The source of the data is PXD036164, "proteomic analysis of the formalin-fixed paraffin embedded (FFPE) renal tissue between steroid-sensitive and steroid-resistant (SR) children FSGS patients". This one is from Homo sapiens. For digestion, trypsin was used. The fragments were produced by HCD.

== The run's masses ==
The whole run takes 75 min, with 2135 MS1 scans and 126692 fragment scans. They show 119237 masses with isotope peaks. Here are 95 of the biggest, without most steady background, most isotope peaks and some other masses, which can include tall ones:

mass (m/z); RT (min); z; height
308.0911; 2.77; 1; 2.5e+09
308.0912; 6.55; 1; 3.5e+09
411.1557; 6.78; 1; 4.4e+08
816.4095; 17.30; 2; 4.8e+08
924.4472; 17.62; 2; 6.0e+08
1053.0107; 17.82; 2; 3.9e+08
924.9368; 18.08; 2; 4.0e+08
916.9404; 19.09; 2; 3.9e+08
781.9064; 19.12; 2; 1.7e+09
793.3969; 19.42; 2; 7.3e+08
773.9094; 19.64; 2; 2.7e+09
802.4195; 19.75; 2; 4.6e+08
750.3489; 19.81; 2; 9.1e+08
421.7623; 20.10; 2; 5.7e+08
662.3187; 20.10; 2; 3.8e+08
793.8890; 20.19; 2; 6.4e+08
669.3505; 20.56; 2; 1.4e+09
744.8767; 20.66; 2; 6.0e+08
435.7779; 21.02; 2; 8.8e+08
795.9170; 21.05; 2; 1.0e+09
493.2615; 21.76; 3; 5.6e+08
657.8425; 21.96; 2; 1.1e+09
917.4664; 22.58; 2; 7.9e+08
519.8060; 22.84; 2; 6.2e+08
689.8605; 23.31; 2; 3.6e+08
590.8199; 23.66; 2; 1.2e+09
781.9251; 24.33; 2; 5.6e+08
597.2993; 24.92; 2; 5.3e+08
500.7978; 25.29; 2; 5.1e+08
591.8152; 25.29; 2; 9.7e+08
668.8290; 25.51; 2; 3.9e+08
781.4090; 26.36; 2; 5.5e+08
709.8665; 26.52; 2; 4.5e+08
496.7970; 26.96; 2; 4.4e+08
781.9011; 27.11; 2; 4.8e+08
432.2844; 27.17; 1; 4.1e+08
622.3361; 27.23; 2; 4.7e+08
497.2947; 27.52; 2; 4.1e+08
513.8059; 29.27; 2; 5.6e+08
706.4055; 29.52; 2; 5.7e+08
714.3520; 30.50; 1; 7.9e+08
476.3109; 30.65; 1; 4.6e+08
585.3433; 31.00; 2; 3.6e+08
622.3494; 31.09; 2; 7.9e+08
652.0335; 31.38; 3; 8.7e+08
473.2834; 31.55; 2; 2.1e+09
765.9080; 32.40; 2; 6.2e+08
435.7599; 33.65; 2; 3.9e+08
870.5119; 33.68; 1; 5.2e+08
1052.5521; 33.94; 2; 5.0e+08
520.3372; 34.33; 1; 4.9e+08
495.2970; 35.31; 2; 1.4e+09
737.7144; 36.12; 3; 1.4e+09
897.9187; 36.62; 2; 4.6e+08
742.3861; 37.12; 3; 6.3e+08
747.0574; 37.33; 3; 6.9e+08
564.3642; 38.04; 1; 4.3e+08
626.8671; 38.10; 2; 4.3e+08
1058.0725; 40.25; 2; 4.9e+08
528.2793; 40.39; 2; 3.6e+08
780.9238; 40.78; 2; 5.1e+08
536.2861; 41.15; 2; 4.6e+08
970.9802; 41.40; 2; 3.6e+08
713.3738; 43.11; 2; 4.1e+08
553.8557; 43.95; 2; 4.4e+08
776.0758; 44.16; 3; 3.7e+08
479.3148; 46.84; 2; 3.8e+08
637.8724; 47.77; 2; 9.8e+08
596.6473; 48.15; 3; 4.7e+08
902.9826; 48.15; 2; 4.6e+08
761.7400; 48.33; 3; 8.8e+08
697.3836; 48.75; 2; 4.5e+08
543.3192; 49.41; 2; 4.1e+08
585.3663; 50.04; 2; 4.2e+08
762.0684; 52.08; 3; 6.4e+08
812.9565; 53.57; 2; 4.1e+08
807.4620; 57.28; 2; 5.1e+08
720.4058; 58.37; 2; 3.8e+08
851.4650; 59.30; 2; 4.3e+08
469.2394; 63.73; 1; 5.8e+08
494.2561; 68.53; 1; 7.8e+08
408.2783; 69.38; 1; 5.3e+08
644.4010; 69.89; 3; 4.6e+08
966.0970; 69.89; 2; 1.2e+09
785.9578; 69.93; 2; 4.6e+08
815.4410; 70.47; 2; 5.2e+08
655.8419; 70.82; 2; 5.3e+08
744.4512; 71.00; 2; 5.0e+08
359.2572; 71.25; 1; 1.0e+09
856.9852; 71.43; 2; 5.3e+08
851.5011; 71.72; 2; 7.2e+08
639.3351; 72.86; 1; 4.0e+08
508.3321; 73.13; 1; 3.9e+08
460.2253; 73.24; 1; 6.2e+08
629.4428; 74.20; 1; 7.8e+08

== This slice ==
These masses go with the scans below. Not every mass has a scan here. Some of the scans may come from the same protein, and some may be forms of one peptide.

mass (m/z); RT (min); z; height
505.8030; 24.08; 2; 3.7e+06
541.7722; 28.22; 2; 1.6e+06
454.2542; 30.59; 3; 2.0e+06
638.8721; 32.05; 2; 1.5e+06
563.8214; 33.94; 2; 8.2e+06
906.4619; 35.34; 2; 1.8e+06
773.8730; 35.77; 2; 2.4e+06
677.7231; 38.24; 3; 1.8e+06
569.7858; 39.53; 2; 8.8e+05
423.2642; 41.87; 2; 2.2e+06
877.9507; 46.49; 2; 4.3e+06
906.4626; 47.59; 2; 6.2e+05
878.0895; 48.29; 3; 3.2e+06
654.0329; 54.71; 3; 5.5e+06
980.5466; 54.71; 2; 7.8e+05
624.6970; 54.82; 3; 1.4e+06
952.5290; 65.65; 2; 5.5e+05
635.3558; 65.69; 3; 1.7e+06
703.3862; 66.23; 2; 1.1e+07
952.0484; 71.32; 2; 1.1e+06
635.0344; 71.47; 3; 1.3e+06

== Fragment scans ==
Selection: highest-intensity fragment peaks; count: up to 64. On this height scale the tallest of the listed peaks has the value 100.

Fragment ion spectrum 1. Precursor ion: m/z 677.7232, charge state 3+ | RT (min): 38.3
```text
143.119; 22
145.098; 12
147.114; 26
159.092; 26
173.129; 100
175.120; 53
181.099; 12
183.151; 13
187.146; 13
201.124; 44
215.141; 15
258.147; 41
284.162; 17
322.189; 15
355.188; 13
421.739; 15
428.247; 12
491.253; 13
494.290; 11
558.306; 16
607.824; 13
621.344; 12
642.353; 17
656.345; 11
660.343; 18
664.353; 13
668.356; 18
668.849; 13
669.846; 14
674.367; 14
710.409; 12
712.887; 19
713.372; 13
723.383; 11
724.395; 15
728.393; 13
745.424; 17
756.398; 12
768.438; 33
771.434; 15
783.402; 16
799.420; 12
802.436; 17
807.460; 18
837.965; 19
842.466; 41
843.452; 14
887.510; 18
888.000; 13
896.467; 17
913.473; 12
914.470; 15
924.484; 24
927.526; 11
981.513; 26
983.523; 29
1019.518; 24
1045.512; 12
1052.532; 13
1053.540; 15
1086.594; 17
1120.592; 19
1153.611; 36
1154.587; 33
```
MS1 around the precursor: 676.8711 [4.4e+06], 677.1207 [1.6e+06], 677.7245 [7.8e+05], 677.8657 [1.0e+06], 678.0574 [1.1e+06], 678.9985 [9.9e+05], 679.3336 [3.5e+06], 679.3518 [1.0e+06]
Leading candidate: SAVVAASVILHSQPLSPAQR, probability 0.90
Fragment annotation:
y1	175.120
b3	258.147
b5	428.247
y5	558.306
y7	768.438
y15^2	802.436
y16^2	837.965
y17^2	887.510
y9	983.523
y10	1120.592

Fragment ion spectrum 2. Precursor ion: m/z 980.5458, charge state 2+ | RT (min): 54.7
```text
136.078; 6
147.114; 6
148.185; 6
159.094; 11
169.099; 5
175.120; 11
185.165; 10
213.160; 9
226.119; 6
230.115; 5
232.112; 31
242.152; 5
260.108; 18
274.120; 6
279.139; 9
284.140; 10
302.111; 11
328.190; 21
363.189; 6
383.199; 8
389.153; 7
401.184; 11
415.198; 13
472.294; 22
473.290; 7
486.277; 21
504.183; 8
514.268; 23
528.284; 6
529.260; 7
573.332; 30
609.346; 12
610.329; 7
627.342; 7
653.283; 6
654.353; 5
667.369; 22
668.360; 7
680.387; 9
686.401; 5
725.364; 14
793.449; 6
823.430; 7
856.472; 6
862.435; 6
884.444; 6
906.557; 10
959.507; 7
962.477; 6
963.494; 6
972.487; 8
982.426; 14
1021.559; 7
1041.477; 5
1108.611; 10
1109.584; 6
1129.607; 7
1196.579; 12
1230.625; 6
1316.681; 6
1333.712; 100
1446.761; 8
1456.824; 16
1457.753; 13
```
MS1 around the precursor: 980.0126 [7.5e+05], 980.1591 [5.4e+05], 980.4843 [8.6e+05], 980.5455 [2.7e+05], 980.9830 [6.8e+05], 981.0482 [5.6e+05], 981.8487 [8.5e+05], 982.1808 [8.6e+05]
Leading candidate: IVDWLPQSDLLAHPSIR, probability 0.99
Fragment annotation:
imm(W)	159.094
y1	175.120
a2	185.165
b2	213.160
PQ internal	226.119
b3	328.190
VDW internal	401.184
DWL internal	415.198
y4	472.294
a4	486.277
b4	514.268
y5	609.346
y11-NH3^2	610.329
b5	627.342
PQSDLL internal	654.353
y12^2	667.369
y6	680.387
y8	906.557
y9	1021.559
y10	1108.611
y12-NH3	1316.681
y12	1333.712

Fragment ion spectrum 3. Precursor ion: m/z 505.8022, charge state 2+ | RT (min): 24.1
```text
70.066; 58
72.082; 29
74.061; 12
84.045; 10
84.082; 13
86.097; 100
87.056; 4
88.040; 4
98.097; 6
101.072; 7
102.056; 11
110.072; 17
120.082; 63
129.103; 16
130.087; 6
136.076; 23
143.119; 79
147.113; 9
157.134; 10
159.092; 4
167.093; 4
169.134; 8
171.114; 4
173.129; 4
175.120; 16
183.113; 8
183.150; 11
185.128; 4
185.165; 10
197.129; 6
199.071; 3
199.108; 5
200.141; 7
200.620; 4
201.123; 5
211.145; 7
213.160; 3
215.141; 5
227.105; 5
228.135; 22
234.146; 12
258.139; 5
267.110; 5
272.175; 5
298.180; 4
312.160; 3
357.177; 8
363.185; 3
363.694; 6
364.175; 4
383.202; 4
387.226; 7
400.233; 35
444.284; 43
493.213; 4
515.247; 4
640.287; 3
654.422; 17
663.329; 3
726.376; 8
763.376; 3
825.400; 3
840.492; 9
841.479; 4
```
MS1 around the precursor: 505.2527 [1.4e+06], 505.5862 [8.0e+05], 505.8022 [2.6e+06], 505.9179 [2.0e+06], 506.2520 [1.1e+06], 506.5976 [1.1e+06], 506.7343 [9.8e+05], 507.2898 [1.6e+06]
Leading candidate: [+57.0215]-LGEPIPISK, probability 0.85
Fragment annotation:
imm(P)	70.066
imm(E-H2O)	84.045
imm(K-NH3)	84.082
imm(L/I)	86.097
imm(E)	102.056
y1-H2O	129.103
y1-NH3	130.087
a1	143.119
y1	147.113
b1	171.114
IS-CO internal	173.129
IS-H2O internal	183.113
PI-CO internal	183.150
EP-CO internal	199.108
a2	200.141
IS internal	201.123
PI internal	211.145
EP internal	227.105
b2	228.135
y2	234.146
PIS internal	298.180
b3	357.177
y4	444.284
y6	654.422
y8	840.492

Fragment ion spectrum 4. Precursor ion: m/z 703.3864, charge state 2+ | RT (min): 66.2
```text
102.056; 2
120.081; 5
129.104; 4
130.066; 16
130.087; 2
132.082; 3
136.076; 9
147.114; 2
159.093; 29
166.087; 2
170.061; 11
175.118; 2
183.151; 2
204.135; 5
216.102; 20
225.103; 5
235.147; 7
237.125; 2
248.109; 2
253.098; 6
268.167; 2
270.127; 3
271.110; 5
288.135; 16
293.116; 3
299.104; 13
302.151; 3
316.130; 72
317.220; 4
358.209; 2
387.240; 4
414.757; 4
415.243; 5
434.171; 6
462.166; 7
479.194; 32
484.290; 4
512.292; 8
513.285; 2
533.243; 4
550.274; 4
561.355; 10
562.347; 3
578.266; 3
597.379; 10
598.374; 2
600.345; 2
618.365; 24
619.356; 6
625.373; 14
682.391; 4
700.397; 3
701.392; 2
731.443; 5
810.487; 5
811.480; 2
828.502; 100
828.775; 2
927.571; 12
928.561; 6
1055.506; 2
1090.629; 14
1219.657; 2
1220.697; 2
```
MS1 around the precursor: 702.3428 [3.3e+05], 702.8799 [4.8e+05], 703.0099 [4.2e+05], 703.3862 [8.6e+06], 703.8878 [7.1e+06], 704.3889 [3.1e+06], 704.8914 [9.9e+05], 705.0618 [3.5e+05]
Leading candidate: WEYVPLGPFLGK, probability 0.99
Fragment annotation:
imm(E)	102.056
imm(F)	120.081
y1-H2O	129.104
y1-NH3	130.087
imm(Y)	136.076
y1	147.114
imm(W)	159.093
y2	204.135
PLG internal	268.167
a2	288.135
EY internal	293.116
GPF internal	302.151
b2	316.130
y3	317.220
y8^2	414.757
b3	479.194
PLGPF internal	512.292
b4	578.266
y6	618.365
PLGPFL internal	625.373
y7	731.443
y8-NH3	811.480
y8	828.502
y9	927.571
y10	1090.629

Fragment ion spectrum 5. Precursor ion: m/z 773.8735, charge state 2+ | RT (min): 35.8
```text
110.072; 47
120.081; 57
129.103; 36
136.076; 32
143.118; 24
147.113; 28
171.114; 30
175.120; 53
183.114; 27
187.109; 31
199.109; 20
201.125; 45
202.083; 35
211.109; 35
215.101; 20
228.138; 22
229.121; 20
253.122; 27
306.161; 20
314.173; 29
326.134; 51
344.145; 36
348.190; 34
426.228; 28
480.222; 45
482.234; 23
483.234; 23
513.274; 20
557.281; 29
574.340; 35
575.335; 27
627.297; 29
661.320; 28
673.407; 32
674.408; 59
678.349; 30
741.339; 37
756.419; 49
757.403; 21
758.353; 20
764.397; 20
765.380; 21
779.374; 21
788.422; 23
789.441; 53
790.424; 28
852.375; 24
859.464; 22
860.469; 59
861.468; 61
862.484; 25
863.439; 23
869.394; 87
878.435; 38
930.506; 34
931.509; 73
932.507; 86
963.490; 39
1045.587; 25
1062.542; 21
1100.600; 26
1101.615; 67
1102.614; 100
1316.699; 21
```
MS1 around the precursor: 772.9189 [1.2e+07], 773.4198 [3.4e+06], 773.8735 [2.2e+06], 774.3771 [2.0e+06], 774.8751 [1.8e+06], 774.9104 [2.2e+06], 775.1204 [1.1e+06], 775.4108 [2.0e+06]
Leading candidate: HQDVFNQPTLNSF, probability 0.70
Fragment annotation:
imm(H)	110.072
imm(F)	120.081
y2	253.122
b4	480.222
b5	627.297
y6-NH3	661.320
y6	678.349
b6	741.339
b7-NH3	852.375
b7	869.394

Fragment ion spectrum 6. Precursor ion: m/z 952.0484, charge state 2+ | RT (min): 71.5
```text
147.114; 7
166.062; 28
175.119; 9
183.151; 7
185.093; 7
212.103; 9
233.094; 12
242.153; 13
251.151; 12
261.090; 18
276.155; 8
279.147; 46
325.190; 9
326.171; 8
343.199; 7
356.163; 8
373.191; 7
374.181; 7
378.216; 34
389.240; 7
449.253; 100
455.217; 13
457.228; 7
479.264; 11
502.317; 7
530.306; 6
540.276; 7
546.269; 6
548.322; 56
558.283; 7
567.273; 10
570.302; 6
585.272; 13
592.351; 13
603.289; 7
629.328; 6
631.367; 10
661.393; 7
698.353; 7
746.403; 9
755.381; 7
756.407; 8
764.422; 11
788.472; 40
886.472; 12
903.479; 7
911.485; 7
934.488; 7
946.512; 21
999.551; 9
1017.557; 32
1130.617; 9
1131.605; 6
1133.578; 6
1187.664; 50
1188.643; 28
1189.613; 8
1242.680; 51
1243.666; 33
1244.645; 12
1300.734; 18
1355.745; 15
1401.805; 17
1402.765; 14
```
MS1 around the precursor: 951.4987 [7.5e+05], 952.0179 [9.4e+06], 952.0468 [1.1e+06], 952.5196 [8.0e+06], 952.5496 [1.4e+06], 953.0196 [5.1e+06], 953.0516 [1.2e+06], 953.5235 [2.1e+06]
Leading candidate: [+27.9949]-HIVAVLPEIDPVLFQGK, probability 0.90
Fragment annotation:
y1	147.114
b1	166.062
a2	251.151
b2	279.147
IDP internal	326.171
b3	378.216
b4	449.253
PEID internal	455.217
y4	479.264
b5-H2O	530.306
b5	548.322
y5	592.351
y7	788.472
y8-NH3	886.472
y9-NH3	999.551
y11	1242.680

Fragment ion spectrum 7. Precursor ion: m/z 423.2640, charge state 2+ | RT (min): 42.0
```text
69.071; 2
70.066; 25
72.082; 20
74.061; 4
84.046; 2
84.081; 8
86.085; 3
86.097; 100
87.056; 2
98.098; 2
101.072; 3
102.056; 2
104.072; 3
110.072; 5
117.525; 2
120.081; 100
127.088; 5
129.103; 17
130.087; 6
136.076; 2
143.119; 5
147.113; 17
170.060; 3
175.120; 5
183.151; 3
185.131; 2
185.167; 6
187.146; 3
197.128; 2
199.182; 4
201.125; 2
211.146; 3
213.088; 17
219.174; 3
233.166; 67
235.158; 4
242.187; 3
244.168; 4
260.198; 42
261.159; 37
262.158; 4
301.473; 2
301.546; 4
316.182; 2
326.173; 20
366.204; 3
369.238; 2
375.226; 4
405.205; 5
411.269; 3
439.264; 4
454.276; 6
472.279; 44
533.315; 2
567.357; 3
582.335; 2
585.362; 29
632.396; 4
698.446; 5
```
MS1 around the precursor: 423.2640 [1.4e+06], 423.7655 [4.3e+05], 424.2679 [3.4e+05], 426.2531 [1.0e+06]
Leading candidate: FLIPDIK, probability 0.99
Fragment annotation:
imm(P)	70.066
imm(K-NH3)	84.081
imm(L/I)	86.097
imm(F)	120.081
y1-H2O	129.103
y1-NH3	130.087
y1	147.113
IP-CO internal	183.151
IP internal	211.146
PD internal	213.088
a2	233.166
y2-H2O	242.187
y2	260.198
b2	261.159
IPD internal	326.173
y3	375.226
y4	472.279
y5-H2O	567.357
y5	585.362
y6	698.446

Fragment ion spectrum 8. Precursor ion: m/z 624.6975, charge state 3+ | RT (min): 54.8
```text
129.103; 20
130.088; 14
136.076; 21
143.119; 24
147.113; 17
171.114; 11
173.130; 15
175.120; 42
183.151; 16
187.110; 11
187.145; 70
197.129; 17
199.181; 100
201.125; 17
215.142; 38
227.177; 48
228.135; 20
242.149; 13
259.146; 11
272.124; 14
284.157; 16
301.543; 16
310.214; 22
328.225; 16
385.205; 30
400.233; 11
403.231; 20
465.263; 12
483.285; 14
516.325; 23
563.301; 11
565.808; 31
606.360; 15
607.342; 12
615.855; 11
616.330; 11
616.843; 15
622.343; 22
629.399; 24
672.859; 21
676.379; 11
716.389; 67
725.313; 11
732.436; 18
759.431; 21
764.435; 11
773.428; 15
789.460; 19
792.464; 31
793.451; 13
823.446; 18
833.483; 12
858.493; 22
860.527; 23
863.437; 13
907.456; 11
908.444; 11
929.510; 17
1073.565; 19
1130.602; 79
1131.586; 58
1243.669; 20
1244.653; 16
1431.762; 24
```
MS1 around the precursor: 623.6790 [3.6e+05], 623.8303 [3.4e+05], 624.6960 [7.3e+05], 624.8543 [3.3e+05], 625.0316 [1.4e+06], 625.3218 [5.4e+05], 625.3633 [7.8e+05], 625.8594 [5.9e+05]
Leading candidate: ILTISTLGGSHYLLLDR, probability 0.99
Fragment annotation:
imm(Y)	136.076
LG-CO internal	143.119
LG internal	171.114
IS-CO internal	173.130
y1	175.120
LT-CO internal	187.145
LT-H2O internal	197.129
a2	199.181
IS internal	201.125
LT internal	215.142
b2	227.177
LGG internal	228.135
b3-H2O	310.214
b3	328.225
y3	403.231
y7^2	465.263
y10^2	565.808
b12^2	622.343
b6	629.399
y12^2	672.859
y13^2	716.389
y6	792.464
y15^2	823.446
y7	929.510
y9	1073.565
y10	1130.602
b12	1243.669
y13	1431.762

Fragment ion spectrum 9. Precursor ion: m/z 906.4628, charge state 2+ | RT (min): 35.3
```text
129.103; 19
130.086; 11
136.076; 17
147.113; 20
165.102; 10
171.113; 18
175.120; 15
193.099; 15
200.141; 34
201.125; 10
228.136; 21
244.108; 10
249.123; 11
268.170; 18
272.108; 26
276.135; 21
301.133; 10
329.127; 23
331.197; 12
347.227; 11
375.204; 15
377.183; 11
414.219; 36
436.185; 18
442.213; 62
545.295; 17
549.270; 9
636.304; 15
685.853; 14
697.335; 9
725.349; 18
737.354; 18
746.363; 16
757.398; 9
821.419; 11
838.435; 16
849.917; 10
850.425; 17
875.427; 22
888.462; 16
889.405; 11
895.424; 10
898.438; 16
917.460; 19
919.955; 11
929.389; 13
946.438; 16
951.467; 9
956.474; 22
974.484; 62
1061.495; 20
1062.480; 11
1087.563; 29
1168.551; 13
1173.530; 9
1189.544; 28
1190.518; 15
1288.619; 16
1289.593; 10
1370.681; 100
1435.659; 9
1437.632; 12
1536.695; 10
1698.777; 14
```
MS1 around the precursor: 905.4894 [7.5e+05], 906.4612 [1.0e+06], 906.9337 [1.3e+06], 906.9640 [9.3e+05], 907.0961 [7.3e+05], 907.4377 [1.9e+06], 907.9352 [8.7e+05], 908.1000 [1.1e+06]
Leading candidate: [+57.0215]-VGPMPWLGPQTDESIK, probability 0.35
Fragment annotation:
a1	129.103
y1-NH3	130.086
y1	147.113
y3	347.227
a4	414.219
b4	442.213
y12^2	685.853
b6	725.349
b7	838.435
y8	917.460
y9-H2O	956.474
y9	974.484
y10	1087.563
y12	1370.681

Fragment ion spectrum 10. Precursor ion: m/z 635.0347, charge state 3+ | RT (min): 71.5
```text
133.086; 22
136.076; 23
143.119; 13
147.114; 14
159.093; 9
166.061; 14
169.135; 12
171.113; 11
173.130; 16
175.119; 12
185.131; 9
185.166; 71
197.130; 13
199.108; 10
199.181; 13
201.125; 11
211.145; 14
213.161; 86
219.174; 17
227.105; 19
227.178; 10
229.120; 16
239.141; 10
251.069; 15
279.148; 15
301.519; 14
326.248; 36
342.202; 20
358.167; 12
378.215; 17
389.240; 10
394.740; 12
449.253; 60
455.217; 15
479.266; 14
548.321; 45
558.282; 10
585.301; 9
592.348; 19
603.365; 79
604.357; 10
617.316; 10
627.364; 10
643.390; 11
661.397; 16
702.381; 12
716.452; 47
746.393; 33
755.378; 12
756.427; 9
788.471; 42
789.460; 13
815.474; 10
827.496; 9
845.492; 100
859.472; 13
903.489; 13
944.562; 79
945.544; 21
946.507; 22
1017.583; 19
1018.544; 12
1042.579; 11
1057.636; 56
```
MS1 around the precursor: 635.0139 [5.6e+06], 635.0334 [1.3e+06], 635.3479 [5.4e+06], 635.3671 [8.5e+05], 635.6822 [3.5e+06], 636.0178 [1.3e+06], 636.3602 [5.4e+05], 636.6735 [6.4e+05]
The same neutral mass as scan 6, at another charge and at about the same time. The peaks in common include that scan's b2, b3, b4, b5, y1, y4, y5 and y7.
Leading candidate: [+27.9949]-HIVAVLPEIDPVLFQGK, probability 0.90
Fragment annotation:
y1	147.114
b1	166.061
b2	279.148
b3	378.215
y7^2	394.740
b4	449.253
PEID internal	455.217
y4	479.266
b5	548.321
y5	592.348
b6-H2O	643.390
b6	661.397
y7	788.471
y8	903.489

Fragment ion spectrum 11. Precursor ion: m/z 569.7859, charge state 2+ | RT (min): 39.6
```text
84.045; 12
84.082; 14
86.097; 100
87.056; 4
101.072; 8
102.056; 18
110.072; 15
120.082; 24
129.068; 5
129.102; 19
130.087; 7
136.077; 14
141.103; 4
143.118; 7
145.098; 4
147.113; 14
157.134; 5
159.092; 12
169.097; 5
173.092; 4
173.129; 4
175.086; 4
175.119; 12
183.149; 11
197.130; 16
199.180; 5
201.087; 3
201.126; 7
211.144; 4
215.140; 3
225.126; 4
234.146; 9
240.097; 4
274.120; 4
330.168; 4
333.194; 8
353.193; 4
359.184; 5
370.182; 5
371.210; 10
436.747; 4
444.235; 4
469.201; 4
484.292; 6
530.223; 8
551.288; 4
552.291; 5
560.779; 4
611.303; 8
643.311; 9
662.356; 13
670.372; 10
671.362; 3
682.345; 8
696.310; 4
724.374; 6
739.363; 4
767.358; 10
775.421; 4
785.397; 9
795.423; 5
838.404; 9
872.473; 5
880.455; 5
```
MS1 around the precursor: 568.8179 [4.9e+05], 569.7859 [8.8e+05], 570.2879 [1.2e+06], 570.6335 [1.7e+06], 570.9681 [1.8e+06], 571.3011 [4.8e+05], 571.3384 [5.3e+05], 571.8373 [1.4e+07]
Leading candidate: [-17.0265]-QLEDWLHSK, probability 0.99
Fragment annotation:
a1	84.045
imm(K-NH3)	84.082
imm(L/I)	86.097
imm(Q)	101.072
imm(E)	102.056
imm(H)	110.072
y1-H2O	129.102
y1-NH3	130.087
y1	147.113
imm(W)	159.092
a2	197.130
b2	225.126
y2	234.146
y3-H2O	353.193
y3	371.210
b4	469.201
y4	484.292
precursor-H2O^2	560.779
y5	670.372
y6	785.397

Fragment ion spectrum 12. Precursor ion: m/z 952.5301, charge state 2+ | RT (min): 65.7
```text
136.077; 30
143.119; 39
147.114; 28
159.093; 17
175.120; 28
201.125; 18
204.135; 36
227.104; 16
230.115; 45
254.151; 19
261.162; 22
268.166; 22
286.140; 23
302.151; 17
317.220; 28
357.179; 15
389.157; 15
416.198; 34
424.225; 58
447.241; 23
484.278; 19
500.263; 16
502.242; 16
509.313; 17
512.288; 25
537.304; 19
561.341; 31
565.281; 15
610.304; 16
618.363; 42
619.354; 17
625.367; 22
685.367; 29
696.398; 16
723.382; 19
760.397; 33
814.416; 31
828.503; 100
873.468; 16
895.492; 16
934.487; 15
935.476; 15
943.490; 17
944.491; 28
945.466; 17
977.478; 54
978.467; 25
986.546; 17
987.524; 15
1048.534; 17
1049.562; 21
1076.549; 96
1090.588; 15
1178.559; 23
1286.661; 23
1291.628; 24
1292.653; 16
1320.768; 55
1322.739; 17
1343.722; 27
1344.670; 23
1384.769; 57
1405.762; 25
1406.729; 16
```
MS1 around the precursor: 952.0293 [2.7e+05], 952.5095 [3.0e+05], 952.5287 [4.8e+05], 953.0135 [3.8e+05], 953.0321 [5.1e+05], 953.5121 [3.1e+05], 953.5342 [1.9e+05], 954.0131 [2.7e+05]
Relative to scan 4, this peptide measures about 498.29 Da heavier. The peaks in common include scan 4's y1, y2, y3, y6 and y8. Shifted by that mass: that scan's b2 to 814.416 (b6 here), b3 to 977.478 (b7 here), b4 to 1076.549 (b8 here).
Leading candidate: DIQK[+14.0157]WEYVPLGPFLGK, probability 0.90
Fragment annotation:
imm(Y)	136.077
y1	147.114
imm(W)	159.093
a2	201.125
y2	204.135
PLG internal	268.166
GPF internal	302.151
y3	317.220
b3	357.179
PLGPF internal	512.288
y10-NH3^2	537.304
y5	561.341
y6	618.363
b5	685.367
b6	814.416
y8	828.503
b7	977.478
b8	1076.549
y12	1405.762

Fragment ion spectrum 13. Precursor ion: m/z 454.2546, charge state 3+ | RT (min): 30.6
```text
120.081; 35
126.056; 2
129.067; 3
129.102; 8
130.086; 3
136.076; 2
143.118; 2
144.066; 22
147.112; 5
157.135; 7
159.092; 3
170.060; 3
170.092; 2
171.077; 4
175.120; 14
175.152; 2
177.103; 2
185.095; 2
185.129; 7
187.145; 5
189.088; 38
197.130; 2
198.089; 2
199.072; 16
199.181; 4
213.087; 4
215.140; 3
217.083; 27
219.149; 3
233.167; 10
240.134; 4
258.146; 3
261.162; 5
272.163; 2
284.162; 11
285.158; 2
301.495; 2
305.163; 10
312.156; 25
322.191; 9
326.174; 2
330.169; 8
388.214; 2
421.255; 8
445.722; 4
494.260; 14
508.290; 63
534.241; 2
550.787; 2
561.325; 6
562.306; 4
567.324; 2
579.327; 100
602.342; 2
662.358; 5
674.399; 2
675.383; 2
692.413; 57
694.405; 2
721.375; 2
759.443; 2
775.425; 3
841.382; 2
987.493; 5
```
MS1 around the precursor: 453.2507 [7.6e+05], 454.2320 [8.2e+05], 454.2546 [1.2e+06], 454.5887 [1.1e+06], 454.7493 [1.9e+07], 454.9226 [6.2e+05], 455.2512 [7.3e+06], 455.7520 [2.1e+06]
Compared with scan 7, the neutral mass is about 515.23 Da heavier. The peaks in common include scan 7's b2 and y1. Moved by the same mass: scan 7's y2 to 775.425 (y6 here), y4 to 987.493 (y8 here).
Leading candidate: FLIPDIKEEEK, probability 0.90
Fragment annotation:
imm(F)	120.081
y1-H2O	129.102
y1-NH3	130.086
y1	147.112
a2	233.167
y2-H2O	258.146
b2	261.162
y6^2	388.214
y7^2	445.722
y8^2	494.260
y4	534.241
y9^2	550.787
y6	775.425
y8	987.493
Likely interfering peptide: DTLASVFR, charge 2, m/z 454.75; its peaks: y1 175.120, b2 217.083, b3 330.169, y3 421.255, y4 508.290, y5 579.327, y6 692.413

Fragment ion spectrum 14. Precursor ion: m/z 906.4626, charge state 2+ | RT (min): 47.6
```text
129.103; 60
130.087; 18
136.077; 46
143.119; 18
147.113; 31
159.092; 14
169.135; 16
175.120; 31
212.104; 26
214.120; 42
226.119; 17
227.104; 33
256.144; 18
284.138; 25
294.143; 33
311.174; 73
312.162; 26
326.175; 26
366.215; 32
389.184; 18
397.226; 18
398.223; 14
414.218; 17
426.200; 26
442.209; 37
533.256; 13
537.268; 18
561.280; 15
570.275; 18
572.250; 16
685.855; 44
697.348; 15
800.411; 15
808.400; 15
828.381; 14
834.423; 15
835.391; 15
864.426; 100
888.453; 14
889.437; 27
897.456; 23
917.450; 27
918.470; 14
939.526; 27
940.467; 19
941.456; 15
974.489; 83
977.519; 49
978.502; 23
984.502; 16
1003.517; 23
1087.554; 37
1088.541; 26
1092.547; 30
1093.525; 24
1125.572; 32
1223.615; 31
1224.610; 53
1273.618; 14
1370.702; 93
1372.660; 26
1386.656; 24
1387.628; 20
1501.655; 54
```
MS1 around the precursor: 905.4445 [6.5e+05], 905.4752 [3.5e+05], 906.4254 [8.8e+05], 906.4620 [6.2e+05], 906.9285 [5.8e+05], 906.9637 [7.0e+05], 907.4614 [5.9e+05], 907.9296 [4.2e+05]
Leading candidate: [+57.0215]-VGPMPWLGPQTDESIK, probability 0.75
Fragment annotation:
a1	129.103
y1-NH3	130.087
y1	147.113
imm(W)	159.092
b2	214.120
b3	311.174
PWL internal	397.226
a4	414.218
b4	442.209
y12^2	685.855
precursor-H2O^2	897.456
y8	917.450
y9	974.489
y10	1087.554
y11	1273.618
y12	1370.702

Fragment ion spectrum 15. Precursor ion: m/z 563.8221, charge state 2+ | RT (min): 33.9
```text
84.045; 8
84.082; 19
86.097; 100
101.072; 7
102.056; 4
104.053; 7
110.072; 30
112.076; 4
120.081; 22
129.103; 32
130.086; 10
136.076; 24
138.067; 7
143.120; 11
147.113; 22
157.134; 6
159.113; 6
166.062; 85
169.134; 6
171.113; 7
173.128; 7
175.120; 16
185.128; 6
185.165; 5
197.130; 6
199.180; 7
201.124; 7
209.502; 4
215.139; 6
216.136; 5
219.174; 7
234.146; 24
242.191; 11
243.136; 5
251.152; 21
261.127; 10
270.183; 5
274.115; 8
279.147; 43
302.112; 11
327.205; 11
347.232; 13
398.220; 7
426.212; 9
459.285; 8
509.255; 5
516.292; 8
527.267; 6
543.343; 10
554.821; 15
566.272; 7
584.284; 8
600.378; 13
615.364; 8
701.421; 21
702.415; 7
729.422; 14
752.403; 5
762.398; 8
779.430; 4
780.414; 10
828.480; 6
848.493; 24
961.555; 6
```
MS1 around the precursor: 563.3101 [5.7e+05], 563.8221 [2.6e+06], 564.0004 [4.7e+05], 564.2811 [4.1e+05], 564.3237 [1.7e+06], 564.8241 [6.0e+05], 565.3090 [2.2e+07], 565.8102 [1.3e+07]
Leading candidate: [+27.9949]-HLFTGPVLSK, probability 0.90
Fragment annotation:
imm(K-NH3)	84.082
imm(L/I)	86.097
imm(H)	110.072
imm(F)	120.081
y1-H2O	129.103
y1-NH3	130.086
a1	138.067
y1	147.113
b1	166.062
PV-CO internal	169.134
LS-CO internal	173.128
PV internal	197.130
LS internal	201.124
y2-H2O	216.136
y2	234.146
a2	251.152
b2	279.147
y3	347.232
a3	398.220
b3	426.212
b4-H2O	509.255
b4	527.267
y5	543.343
precursor-H2O^2	554.821
b5-H2O	566.272
b5	584.284
y6	600.378
y7	701.421
b7-H2O	762.398
b7	780.414
y8	848.493
y9	961.555

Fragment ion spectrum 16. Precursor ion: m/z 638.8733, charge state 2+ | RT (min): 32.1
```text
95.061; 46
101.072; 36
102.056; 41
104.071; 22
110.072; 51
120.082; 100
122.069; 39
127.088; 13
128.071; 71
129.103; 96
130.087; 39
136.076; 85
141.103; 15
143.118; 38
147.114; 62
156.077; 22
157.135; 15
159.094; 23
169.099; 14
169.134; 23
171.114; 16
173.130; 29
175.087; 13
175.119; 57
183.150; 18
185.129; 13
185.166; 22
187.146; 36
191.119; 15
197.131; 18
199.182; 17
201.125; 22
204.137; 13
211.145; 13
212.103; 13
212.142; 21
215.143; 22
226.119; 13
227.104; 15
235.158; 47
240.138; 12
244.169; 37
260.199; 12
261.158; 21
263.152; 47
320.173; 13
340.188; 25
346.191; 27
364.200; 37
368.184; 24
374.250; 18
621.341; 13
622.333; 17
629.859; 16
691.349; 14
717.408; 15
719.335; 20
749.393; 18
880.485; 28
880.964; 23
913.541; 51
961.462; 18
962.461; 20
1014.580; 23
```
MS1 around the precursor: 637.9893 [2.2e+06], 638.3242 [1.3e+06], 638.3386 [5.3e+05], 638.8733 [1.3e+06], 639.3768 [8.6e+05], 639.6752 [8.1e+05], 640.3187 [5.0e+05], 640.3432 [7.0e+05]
Leading candidate: IIFEGTLLSQR, probability 0.45
Fragment annotation:
imm(Q)	101.072
imm(E)	102.056
imm(F)	120.082
y1	175.119
a2	199.182
b3	374.250
precursor-H2O^2	629.859

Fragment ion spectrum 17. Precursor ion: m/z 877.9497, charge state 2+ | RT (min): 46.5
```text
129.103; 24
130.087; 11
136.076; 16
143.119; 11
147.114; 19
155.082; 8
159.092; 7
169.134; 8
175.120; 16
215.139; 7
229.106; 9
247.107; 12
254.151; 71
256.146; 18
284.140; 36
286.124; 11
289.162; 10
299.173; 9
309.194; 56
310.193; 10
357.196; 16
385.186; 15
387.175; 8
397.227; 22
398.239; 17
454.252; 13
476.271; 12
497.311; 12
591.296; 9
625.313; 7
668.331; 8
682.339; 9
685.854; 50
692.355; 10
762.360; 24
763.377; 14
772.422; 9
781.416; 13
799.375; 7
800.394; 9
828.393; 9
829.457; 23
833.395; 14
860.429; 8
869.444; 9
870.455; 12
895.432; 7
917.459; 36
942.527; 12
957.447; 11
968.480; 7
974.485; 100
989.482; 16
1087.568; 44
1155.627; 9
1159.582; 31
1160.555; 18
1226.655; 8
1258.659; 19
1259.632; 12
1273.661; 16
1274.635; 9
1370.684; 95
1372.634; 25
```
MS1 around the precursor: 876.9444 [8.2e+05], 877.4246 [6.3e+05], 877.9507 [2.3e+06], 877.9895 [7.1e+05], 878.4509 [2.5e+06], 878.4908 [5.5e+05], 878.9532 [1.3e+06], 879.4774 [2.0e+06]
Leading candidate: VGPMPWLGPQTDESIK, probability 0.99
Fragment annotation:
a2	129.103
y1-NH3	130.087
y1	147.114
GP internal	155.082
imm(W)	159.092
b3	254.151
PW-CO internal	256.146
PW internal	284.140
GPM internal	286.124
a4	357.196
b4	385.186
PWL internal	397.227
y4	476.271
y5	591.296
b6	668.331
PMPWLG internal	682.339
y12^2	685.854
y6	692.355
b7	781.416
y15^2	828.393
precursor-NH3^2	869.444
y8	917.459
y9-NH3	957.447
y9	974.485
y10	1087.568
y11	1273.661
y12	1370.684

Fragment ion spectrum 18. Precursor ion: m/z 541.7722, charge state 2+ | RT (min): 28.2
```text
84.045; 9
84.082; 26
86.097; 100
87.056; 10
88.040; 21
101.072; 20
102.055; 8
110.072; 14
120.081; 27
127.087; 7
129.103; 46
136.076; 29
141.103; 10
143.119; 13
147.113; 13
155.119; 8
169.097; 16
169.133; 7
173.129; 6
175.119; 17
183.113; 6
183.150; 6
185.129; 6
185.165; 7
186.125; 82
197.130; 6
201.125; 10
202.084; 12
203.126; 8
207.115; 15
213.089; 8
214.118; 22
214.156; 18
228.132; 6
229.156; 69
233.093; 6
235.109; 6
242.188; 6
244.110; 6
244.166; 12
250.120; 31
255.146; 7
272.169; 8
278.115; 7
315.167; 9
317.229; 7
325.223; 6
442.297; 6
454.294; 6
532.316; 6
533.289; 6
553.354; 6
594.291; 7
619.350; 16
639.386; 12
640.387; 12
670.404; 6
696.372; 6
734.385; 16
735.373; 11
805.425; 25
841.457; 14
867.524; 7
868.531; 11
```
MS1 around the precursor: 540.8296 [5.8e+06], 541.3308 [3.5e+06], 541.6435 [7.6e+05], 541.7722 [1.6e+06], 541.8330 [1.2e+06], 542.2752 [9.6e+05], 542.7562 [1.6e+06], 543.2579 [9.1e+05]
Leading candidate: NYADSFLPR, probability 0.99
Fragment annotation:
imm(L/I)	86.097
a1	87.056
imm(D)	88.040
imm(F)	120.081
imm(Y)	136.076
y1	175.119
a2	250.120
y2-NH3	255.146
y2	272.169
b2	278.115
y4	532.316
y5	619.350
y6	734.385
y7	805.425

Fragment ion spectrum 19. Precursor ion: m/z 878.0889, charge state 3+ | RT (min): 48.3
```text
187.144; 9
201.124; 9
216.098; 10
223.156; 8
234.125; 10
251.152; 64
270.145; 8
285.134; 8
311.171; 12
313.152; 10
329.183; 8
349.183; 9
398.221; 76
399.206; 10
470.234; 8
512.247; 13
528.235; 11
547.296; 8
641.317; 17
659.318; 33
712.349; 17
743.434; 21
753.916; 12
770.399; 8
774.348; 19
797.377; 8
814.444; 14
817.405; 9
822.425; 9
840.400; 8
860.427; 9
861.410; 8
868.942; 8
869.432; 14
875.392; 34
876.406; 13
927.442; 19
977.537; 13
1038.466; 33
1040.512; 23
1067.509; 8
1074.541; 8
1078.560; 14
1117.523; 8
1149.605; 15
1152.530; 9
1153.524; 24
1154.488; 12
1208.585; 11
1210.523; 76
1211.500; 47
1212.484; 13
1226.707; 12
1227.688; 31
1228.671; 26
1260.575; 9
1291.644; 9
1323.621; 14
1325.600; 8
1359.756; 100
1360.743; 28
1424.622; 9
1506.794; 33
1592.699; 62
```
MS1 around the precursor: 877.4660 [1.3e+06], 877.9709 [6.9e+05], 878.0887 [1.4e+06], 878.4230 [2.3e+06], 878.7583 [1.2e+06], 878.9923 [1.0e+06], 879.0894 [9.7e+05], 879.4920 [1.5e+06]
Leading candidate: ISQASATMHLPATIGDYTDFYSSR, probability 0.99
Fragment annotation:
b2	201.124
PAT internal	270.145
b3-H2O	311.171
b3	329.183
y3	349.183
b5-NH3	470.234
y4	512.247
b7-H2O	641.317
y5	659.318
y6	774.348
y7	875.392
b9	927.442
y8	1038.466
b10	1040.512
y21^2	1152.530
b12	1208.585
y10	1210.523
b13-H2O	1291.644
y12	1424.622
y14	1592.699

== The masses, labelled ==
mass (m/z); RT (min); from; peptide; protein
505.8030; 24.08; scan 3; [+57.0215]-LGEPIPISK; FAH
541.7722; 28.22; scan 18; NYADSFLPR; EEFSEC
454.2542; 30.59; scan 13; FLIPDIKEEEK; UGT3A1
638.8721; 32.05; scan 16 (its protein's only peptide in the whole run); IIFEGTLLSQR (only a guess); MALRD1, if the peptide is right (rests on one peptide)
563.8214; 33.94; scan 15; [+27.9949]-HLFTGPVLSK; FAH
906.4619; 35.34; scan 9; [+57.0215]-VGPMPWLGPQTDESIK (only a guess); FECH, if the peptide is right
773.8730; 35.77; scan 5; HQDVFNQPTLNSF (uncertain); FAH, if the peptide is right
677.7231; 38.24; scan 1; SAVVAASVILHSQPLSPAQR; UGT3A1
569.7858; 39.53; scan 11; [-17.0265]-QLEDWLHSK; RAD50
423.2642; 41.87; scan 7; FLIPDIK; UGT3A1
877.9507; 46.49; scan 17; VGPMPWLGPQTDESIK; FECH
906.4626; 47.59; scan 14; [+57.0215]-VGPMPWLGPQTDESIK (uncertain); FECH, if the peptide is right
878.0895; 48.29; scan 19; ISQASATMHLPATIGDYTDFYSSR; FAH
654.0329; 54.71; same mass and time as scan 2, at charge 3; IVDWLPQSDLLAHPSIR; UGT3A1 (or a close relative)
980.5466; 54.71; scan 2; IVDWLPQSDLLAHPSIR; UGT3A1 (or a close relative)
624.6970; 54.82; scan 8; ILTISTLGGSHYLLLDR; UGT3A1
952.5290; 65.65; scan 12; DIQK[+14.0157]WEYVPLGPFLGK; FAH
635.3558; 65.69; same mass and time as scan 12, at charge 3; DIQK[+14.0157]WEYVPLGPFLGK; FAH
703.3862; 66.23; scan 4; WEYVPLGPFLGK; FAH
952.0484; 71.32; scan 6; [+27.9949]-HIVAVLPEIDPVLFQGK; NAGK
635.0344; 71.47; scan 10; [+27.9949]-HIVAVLPEIDPVLFQGK; NAGK

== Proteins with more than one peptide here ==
- Scans 1, 2, 7, 8 and 13: 5 peptides of UDP-glucuronosyltransferase 3A1 (UGT3A1, Q6NUS8). These scans cover residues 25-41, 62-72, 348-364 and 435-454 of its 523 residues. 1 of the peptides could also come from a close relative.
- Scans 3, 4, 12, 15 and 19: 5 peptides of Fumarylacetoacetase (FAH, P16930). These scans cover residues 48-57, 108-131, 212-220 and 238-253 of its 419 residues. Scan 5 may belong here too.